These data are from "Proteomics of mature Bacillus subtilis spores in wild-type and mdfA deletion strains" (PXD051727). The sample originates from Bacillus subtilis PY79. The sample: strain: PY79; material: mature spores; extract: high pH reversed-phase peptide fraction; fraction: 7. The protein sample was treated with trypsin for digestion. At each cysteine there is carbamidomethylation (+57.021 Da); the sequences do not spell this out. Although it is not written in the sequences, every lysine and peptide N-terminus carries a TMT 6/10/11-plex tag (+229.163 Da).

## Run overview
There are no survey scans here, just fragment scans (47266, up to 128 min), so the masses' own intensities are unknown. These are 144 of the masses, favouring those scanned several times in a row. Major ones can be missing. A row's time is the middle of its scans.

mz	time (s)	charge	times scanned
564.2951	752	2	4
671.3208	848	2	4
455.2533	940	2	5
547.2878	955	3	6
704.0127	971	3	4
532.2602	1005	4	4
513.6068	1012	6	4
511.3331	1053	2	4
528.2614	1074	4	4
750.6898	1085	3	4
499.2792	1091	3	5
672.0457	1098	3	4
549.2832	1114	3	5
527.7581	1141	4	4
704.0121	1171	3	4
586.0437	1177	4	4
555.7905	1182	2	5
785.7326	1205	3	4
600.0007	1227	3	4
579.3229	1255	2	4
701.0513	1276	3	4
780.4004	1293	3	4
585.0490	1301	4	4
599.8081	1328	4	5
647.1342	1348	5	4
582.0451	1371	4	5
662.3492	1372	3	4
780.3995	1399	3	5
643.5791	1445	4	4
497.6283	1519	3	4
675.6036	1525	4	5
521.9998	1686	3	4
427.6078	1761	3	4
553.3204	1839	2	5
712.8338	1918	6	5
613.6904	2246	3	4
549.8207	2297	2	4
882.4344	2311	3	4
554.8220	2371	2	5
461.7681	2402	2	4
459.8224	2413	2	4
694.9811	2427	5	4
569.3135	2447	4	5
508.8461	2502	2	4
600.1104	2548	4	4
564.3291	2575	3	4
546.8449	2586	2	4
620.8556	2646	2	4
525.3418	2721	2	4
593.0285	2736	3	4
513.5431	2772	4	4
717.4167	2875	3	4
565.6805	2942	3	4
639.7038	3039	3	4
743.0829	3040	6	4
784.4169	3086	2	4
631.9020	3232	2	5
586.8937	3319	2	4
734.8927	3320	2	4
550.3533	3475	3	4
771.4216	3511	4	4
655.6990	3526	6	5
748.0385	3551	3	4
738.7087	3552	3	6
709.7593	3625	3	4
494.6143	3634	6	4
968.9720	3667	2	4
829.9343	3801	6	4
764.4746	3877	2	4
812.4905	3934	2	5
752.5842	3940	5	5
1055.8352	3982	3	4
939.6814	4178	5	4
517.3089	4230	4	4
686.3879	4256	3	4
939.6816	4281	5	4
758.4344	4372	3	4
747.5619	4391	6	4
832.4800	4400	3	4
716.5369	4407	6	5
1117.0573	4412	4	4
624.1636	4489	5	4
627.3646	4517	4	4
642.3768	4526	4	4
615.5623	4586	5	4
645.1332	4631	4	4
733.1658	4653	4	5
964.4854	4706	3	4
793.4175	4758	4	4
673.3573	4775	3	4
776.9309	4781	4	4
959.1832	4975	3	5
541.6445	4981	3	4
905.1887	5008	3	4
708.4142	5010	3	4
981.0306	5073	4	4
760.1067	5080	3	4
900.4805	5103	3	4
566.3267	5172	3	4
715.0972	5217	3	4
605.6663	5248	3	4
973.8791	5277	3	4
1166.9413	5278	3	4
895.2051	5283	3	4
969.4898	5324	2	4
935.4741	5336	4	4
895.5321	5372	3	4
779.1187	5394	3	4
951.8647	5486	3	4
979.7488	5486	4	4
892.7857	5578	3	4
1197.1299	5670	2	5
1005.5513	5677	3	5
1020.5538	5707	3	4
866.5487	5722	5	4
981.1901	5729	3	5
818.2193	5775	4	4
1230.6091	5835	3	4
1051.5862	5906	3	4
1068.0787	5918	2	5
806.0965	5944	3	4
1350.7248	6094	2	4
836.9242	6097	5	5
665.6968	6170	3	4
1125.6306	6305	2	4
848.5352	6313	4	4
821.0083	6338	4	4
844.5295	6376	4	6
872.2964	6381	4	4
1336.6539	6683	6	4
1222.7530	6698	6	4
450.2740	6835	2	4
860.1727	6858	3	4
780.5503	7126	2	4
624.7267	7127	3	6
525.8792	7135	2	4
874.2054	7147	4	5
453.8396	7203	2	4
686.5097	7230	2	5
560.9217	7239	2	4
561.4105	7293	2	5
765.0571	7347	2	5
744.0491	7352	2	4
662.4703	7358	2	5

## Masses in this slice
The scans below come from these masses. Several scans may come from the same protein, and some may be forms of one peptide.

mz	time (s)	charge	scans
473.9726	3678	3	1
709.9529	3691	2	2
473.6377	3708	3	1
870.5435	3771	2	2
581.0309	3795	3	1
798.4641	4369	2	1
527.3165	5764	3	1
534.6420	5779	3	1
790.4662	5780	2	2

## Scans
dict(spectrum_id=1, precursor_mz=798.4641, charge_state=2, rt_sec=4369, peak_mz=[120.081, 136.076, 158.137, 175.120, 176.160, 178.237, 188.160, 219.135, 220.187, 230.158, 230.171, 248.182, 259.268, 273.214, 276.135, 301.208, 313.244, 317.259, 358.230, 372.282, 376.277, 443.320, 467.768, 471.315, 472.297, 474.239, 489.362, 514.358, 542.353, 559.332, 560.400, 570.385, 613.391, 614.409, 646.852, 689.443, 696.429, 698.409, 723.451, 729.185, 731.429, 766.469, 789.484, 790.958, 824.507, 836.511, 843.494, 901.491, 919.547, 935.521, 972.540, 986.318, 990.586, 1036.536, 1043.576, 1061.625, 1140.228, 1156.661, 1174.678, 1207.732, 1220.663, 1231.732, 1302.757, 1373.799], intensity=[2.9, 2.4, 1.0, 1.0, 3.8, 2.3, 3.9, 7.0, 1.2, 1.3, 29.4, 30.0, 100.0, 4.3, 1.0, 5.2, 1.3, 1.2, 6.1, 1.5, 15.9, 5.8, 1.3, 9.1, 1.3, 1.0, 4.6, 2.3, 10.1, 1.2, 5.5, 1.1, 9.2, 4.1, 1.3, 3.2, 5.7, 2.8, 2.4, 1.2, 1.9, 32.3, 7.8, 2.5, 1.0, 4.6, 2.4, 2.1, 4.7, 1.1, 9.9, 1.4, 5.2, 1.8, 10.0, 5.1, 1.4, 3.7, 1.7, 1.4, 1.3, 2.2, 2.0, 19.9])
Top hit: AGLAAM[Oxidation]FEAIK, secure, 99%
Fragment annotation:
mz,ion
120.081,F immonium
230.171,cleaved tag
273.214,a1
301.208,b1
358.230,b2
376.277,y1
443.320,a3
471.315,b3
489.362,y2
514.358,a4
542.353,b4
560.400,y3
613.391,b5
689.443,y4
696.429,b6-CH4SO
766.469,parent-CH4SO^2
836.511,y5
843.494,b7-CH4SO
919.547,y6-CH4SO
972.540,b8-CH4SO
990.586,y7-CH4SO
1036.536,b8
1043.576,b9-CH4SO
1061.625,y8-CH4SO
1156.661,b10-CH4SO
1220.663,b10
1231.732,y10-CH4SO

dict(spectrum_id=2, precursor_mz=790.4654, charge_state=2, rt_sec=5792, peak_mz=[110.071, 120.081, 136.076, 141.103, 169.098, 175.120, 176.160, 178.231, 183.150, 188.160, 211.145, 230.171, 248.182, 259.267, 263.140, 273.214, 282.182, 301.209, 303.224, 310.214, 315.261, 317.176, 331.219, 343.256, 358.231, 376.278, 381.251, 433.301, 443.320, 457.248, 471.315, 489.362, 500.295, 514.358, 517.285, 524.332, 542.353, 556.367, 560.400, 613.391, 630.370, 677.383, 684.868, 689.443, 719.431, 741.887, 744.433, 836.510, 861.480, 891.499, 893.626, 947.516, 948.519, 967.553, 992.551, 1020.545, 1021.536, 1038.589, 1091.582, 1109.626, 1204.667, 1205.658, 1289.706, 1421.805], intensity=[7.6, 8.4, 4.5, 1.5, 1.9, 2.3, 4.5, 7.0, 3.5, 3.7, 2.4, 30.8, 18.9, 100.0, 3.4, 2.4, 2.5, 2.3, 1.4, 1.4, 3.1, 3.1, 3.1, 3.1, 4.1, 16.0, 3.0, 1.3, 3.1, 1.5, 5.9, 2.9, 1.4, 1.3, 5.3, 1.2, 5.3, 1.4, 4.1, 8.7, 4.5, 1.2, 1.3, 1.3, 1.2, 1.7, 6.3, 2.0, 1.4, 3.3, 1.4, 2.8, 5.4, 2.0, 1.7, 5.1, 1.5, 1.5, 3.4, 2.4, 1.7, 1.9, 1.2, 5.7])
Compared with scan 1, the neutral mass is about 16.00 Da lighter. Shared peaks include that scan's b3, b4, b5, y1, y2, y3, y4 and y5. Shifted by that mass: scan 1's b8 to 1020.545, b10 to 1204.667.
Top hit: AGLAAMFEAIK, secure, 99%
Fragment annotation:
mz,ion
120.081,F immonium
230.171,cleaved tag
273.214,a1
301.209,b1
358.231,b2
376.278,y1
443.320,a3
471.315,b3
489.362,y2
514.358,a4
542.353,b4
560.400,y3
613.391,b5
689.443,y4
744.433,b6
836.510,y5
891.499,b7
967.553,y6
992.551,a8
1020.545,b8
1038.589,y7
1091.582,b9
1109.626,y8
1204.667,b10

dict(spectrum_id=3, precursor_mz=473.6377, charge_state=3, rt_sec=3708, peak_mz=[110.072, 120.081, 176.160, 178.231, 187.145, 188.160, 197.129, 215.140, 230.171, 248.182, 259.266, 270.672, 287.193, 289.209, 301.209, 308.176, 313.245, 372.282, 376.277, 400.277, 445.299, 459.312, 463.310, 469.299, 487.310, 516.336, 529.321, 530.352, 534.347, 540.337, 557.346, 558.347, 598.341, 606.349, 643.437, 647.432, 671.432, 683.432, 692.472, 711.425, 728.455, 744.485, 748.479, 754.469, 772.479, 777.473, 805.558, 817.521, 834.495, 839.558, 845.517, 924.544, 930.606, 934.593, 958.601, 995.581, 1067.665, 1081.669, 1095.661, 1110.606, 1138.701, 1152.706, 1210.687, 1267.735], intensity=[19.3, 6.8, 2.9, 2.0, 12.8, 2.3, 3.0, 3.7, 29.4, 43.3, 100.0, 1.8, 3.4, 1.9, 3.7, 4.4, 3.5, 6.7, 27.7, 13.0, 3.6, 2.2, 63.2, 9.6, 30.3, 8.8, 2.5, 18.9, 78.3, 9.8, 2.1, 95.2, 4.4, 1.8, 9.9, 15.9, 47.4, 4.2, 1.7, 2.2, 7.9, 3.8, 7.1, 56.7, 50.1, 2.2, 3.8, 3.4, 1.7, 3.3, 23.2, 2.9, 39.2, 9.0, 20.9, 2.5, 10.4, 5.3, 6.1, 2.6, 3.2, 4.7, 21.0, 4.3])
Top hit: GISAITIASK, secure, 99%
Fragment annotation:
mz,ion
187.145,int IT-CO
197.129,int IT-H2O
215.140,int IT
230.171,cleaved tag
287.193,b1
372.282,a2
376.277,y1
400.277,b2
445.299,y2-H2O
459.312,a3
463.310,y2
469.299,b3-H2O
487.310,b3
516.336,y3-H2O
530.352,a4
534.347,y3
540.337,b4-H2O
558.347,b4
643.437,a5
647.432,y4
671.432,b5
744.485,a6
748.479,y5
754.469,b6-H2O
772.479,b6

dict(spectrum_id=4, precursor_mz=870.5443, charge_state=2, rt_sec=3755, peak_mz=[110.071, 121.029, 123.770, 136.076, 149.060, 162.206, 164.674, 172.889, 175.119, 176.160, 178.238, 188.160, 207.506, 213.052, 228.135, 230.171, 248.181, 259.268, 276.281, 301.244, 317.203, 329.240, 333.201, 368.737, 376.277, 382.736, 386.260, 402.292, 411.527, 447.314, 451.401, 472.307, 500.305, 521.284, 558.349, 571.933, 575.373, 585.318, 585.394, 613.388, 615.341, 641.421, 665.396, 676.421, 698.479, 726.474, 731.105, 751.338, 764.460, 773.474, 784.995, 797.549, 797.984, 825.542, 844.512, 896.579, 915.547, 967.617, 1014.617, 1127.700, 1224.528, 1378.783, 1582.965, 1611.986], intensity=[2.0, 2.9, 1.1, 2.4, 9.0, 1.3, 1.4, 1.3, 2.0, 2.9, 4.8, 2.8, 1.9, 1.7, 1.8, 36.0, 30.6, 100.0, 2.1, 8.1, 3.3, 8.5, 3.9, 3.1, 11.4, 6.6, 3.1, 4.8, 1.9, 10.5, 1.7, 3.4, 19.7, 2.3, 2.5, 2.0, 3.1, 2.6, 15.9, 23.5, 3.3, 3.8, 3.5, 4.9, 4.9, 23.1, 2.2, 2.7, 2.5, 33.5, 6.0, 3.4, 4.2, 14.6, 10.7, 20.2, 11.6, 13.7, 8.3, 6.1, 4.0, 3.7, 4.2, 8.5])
Top hit: VGNIIVAAPTQAK, secure, 99%
Fragment annotation:
mz,ion
228.135,int NI
230.171,cleaved tag
301.244,a1
329.240,b1
376.277,y1
386.260,b2
447.314,y2
472.307,a3
500.305,b3
558.349,y3-NH3
575.373,y3
585.394,a4
613.388,b4
676.421,y4
698.479,a5
726.474,b5
773.474,y5
797.549,a6
825.542,b6
844.512,y6
896.579,b7
915.547,y7
967.617,b8
1014.617,y8
1127.700,y9

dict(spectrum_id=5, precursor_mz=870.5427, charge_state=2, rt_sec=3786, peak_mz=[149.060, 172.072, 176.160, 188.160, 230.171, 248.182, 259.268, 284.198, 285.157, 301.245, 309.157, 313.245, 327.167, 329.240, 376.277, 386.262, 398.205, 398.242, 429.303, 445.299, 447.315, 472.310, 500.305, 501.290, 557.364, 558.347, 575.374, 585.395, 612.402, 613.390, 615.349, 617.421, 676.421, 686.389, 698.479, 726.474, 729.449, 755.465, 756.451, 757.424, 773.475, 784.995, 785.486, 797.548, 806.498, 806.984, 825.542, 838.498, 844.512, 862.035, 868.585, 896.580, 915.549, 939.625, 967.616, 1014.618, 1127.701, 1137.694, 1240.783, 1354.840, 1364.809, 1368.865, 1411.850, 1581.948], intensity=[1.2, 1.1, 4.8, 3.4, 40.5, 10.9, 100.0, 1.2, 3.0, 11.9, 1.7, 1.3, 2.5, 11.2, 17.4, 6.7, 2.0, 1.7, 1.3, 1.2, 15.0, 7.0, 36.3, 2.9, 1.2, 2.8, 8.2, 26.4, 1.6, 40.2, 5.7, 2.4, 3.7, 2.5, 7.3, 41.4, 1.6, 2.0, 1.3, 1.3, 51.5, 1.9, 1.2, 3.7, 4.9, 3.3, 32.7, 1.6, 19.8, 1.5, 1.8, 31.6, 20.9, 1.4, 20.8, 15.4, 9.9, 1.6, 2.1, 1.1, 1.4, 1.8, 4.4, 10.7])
The same precursor as scan 4. Shared peaks include scan 4's y2, y3, y4, y5, y6, y7, y8 and y9.
Top hit: VGNIIVAAPTQAK, secure, 99%
Fragment annotation:
mz,ion
172.072,int GN
230.171,cleaved tag
284.198,int IVA
285.157,int GNI
301.245,a1
309.157,int PTQ-H2O
327.167,int PTQ
329.240,b1
376.277,y1
386.262,b2
398.205,int APTQ
398.242,int GNII
429.303,y2-H2O
447.315,y2
472.310,a3
500.305,b3
557.364,y3-H2O
558.347,y3-NH3
575.374,y3
585.395,a4
613.390,b4
676.421,y4
698.479,a5
726.474,b5
755.465,y5-H2O
756.451,y5-NH3
773.475,y5
797.548,a6
825.542,b6
844.512,y6
862.035,parent-NH3^2
868.585,a7
896.580,b7
915.549,y7
939.625,a8
967.616,b8
1014.618,y8
1127.701,y9
1240.783,y10
1354.840,y11
1364.809,b12
1411.850,y12

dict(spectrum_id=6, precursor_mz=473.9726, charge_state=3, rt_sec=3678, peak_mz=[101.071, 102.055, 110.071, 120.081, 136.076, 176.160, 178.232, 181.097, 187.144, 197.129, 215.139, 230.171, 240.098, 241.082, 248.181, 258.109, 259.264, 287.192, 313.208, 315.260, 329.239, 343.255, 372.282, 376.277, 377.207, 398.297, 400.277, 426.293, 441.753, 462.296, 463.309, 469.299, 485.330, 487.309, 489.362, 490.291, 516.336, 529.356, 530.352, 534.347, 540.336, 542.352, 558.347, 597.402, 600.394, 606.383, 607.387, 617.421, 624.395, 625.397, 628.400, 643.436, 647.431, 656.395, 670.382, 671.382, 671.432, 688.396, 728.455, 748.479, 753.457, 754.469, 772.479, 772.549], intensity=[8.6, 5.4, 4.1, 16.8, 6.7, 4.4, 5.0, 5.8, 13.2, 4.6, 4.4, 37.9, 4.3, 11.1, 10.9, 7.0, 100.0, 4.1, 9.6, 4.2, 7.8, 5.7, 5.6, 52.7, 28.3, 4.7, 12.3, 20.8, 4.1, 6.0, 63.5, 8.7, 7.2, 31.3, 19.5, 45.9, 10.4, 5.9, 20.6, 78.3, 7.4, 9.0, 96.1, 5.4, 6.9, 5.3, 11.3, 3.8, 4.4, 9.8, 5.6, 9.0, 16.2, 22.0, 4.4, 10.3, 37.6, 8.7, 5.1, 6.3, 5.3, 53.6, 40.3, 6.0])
Top hit: GISAITIASK as its M+1 isotope, secure, 99%
Fragment annotation:
mz,ion
187.144,int IT-CO
197.129,int IT-H2O
215.139,int IT
230.171,cleaved tag
287.192,b1
372.282,a2
376.277,y1
400.277,b2
463.309,y2
469.299,b3-H2O
487.309,b3
516.336,y3-H2O
530.352,a4
534.347,y3
540.336,b4-H2O
558.347,b4
643.436,a5
647.431,y4
671.432,b5
748.479,y5
754.469,b6-H2O
772.479,b6

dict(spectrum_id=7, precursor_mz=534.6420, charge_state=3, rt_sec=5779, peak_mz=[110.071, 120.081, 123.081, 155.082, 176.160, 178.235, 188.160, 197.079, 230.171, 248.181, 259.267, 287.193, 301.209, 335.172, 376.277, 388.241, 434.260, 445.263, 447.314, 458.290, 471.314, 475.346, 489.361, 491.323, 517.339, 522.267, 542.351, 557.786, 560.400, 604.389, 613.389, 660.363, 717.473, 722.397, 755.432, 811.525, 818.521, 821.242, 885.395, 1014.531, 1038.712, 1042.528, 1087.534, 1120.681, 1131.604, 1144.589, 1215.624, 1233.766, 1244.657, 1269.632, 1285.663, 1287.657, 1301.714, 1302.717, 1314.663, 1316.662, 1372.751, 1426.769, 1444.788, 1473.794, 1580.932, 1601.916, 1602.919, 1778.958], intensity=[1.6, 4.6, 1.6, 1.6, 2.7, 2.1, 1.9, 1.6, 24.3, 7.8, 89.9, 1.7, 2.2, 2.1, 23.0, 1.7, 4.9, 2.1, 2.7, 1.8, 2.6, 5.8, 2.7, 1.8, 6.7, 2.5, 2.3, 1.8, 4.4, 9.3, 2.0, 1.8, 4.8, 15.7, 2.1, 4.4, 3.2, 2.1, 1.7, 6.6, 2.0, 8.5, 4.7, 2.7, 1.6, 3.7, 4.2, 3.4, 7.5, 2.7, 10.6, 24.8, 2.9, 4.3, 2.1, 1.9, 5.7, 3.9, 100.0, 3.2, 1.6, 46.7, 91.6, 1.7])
Top hit: AGLAAMFEAIK plus a sodium ion in place of a proton (+21.982 Da), site not determined, uncertain, 40%
Fragment annotation:
mz,ion
120.081,F immonium
230.171,cleaved tag
301.209,b1
376.277,y1
471.314,b3
489.361,y2
542.351,b4
560.400,y3
613.389,b5
1014.531,a8
1042.528,b8
1131.604,y8
1301.714,y10
1302.717,y10+i
1601.916,parent

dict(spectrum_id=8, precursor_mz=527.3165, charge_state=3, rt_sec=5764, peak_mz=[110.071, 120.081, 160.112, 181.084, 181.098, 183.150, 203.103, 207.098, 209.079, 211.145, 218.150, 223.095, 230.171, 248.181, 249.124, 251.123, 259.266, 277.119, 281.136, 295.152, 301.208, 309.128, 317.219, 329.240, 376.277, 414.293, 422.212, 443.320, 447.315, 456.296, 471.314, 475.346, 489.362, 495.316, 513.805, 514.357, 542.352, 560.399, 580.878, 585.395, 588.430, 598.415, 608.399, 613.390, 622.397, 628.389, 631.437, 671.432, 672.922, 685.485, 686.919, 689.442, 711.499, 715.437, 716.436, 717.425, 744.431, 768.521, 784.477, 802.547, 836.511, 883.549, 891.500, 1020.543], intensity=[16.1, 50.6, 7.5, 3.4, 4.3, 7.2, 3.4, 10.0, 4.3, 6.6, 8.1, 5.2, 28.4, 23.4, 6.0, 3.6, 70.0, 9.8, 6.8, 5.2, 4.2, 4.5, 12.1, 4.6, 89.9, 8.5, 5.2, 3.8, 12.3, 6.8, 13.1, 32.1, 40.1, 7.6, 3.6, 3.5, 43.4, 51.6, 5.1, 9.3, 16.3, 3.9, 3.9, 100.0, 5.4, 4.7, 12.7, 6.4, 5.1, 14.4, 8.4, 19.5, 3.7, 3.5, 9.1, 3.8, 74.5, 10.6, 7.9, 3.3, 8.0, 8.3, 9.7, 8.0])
The same neutral mass as scan 2, at another charge and at about the same time. Recurring here: that scan's b6, b7, b8, y1, y2, y3, y4 and y5.
Top hit: AGLAAMFEAIK, secure, 98%
Fragment annotation:
mz,ion
120.081,F immonium
230.171,cleaved tag
249.124,int FE-CO
277.119,int FE
301.208,b1
376.277,y1
443.320,a3
471.314,b3
489.362,y2
514.357,a4
542.352,b4
560.399,y3
585.395,a5
613.390,b5
671.432,y4-H2O
689.442,y4
716.436,a6
744.431,b6
836.511,y5
891.500,b7
1020.543,b8

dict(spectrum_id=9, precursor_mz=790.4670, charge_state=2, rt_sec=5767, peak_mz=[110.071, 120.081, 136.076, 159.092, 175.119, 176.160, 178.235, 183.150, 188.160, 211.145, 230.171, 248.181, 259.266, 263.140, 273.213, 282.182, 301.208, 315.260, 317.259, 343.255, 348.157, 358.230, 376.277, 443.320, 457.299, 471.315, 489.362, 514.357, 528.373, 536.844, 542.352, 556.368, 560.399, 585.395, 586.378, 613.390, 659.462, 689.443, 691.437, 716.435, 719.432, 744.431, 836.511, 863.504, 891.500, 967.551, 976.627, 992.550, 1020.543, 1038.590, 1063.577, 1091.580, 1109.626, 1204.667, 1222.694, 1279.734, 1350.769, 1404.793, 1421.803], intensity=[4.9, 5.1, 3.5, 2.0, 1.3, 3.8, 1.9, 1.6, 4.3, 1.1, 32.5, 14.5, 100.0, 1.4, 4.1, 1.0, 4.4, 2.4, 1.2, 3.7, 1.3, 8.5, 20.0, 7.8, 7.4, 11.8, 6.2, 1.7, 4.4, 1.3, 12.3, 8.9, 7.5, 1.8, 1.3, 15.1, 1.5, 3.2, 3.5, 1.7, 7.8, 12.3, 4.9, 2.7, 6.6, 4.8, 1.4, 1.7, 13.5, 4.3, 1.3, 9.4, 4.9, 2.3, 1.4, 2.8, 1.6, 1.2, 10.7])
Same precursor as scan 2 and at about the same time. Recurring here: that scan's y1, y2, y3, y4, y5, y6, y7 and y8.
Top hit: AGLAAMFEAIK, secure, 99%
Fragment annotation:
mz,ion
120.081,F immonium
230.171,cleaved tag
273.213,a1
301.208,b1
348.157,int FEA
358.230,b2
376.277,y1
443.320,a3
471.315,b3
489.362,y2
514.357,a4
542.352,b4
560.399,y3
585.395,a5
613.390,b5
689.443,y4
716.435,a6
744.431,b6
836.511,y5
863.504,a7
891.500,b7
967.551,y6
992.550,a8
1020.543,b8
1038.590,y7
1091.580,b9
1109.626,y8
1204.667,b10
1279.734,y10

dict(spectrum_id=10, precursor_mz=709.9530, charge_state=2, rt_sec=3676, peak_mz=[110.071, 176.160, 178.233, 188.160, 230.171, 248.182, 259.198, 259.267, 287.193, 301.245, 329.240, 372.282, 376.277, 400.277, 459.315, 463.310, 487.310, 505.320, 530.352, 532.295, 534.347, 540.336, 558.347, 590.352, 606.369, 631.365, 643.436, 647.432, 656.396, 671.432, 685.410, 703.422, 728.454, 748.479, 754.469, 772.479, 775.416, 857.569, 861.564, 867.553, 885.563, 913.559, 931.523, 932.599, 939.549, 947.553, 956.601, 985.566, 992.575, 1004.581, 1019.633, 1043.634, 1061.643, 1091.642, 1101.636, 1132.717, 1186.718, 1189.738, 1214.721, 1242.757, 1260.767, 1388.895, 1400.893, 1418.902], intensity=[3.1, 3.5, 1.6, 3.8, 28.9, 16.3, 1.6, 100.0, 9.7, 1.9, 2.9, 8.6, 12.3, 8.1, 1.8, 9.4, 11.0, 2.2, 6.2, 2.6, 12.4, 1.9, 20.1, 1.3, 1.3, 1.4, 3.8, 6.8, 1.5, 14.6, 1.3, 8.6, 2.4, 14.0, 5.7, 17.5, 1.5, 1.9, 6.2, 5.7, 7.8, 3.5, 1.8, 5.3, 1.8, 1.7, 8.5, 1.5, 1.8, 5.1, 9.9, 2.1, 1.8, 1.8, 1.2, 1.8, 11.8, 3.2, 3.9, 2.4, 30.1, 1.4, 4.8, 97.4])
Same neutral mass as scan 3, in a different charge state. Recurring here: scan 3's b4, b5, b6, y1, y2, y3, y4 and y5.
Top hit: GISAITIASK, secure, 99%
Fragment annotation:
mz,ion
230.171,cleaved tag
259.198,a1
287.193,b1
372.282,a2
376.277,y1
400.277,b2
459.315,a3
463.310,y2
487.310,b3
530.352,a4
534.347,y3
540.336,b4-H2O
558.347,b4
643.436,a5
647.432,y4
671.432,b5
748.479,y5
754.469,b6-H2O
772.479,b6
857.569,a7
861.564,y6
867.553,b7-H2O
885.563,b7
932.599,y7
956.601,b8
1019.633,y8
1043.634,b9
1132.717,y9
1418.902,parent

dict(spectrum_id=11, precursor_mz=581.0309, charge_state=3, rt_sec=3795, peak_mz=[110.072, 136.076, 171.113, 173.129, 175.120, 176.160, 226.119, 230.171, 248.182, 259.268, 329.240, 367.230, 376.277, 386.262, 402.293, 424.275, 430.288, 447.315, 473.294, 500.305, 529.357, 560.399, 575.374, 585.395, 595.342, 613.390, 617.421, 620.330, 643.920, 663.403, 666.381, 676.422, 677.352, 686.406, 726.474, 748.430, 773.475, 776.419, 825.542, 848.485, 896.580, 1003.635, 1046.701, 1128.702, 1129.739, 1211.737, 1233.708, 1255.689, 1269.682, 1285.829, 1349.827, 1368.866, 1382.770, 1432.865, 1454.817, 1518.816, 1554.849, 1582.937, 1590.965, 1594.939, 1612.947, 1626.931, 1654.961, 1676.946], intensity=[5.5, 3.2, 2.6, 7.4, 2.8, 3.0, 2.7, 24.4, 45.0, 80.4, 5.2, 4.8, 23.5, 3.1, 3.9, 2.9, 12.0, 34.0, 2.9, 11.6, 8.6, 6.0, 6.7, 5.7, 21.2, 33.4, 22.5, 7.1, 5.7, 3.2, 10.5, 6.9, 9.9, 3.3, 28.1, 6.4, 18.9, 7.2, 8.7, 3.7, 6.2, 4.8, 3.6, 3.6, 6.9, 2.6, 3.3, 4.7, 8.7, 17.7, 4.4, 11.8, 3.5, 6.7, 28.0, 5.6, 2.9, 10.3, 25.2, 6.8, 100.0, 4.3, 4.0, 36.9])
Top hit: VGNIIVAAPTQAK as its M+1 isotope, secure, 99%
Fragment annotation:
mz,ion
230.171,cleaved tag
329.240,b1
376.277,y1
386.262,b2
430.288,y2-NH3
447.315,y2
500.305,b3
575.374,y3
585.395,a4
613.390,b4
676.422,y4
726.474,b5
773.475,y5
825.542,b6
896.580,b7

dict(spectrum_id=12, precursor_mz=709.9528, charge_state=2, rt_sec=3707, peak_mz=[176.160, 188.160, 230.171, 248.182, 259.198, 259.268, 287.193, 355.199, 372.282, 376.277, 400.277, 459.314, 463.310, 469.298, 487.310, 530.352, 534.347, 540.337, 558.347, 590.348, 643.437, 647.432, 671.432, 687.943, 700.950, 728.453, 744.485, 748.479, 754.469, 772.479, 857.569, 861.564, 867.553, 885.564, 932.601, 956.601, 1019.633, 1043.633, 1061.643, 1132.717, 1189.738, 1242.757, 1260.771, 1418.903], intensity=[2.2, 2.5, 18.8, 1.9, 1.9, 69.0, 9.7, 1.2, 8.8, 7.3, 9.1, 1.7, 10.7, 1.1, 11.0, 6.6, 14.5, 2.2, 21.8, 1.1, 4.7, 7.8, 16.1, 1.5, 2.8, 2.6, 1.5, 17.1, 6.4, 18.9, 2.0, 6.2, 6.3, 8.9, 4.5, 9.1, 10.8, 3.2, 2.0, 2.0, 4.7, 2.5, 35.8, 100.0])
The same neutral mass as scan 3, in a different charge state and at about the same time. Recurring here: scan 3's b4, b5, b6, y1, y2, y3, y4 and y5.
Top hit: GISAITIASK, secure, 99%
Fragment annotation:
mz,ion
230.171,cleaved tag
259.198,a1
287.193,b1
372.282,a2
376.277,y1
400.277,b2
459.314,a3
463.310,y2
469.298,b3-H2O
487.310,b3
530.352,a4
534.347,y3
540.337,b4-H2O
558.347,b4
643.437,a5
647.432,y4
671.432,b5
700.950,parent-H2O^2
744.485,a6
748.479,y5
754.469,b6-H2O
772.479,b6
857.569,a7
861.564,y6
867.553,b7-H2O
885.564,b7
932.601,y7
956.601,b8
1019.633,y8
1043.633,b9
1132.717,y9
1418.903,parent

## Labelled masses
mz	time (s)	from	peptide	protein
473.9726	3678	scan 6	GISAITIASK as its M+1 isotope	yqjE
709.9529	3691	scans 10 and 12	GISAITIASK	yqjE
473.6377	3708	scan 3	GISAITIASK	yqjE
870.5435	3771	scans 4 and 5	VGNIIVAAPTQAK	yqjE
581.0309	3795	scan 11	VGNIIVAAPTQAK as its M+1 isotope	yqjE
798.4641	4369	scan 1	AGLAAM[Oxidation]FEAIK	yqjE
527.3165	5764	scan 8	AGLAAMFEAIK	yqjE
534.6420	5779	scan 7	AGLAAMFEAIK with a sodium ion in place of a proton (+21.982 Da) (unlocalised) (only a guess)	yqjE, if the peptide is right
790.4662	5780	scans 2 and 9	AGLAAMFEAIK	yqjE

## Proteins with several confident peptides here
- Scans 1, 2, 3, 4, 5, 6, 8, 9, 10, 11 and 12: 3 peptides of Uncharacterized protein YqjE (yqjE, P54542). These scans cover residues 109-119, 168-180 and 199-208 of its 371 residues. Scan 7 may belong here too.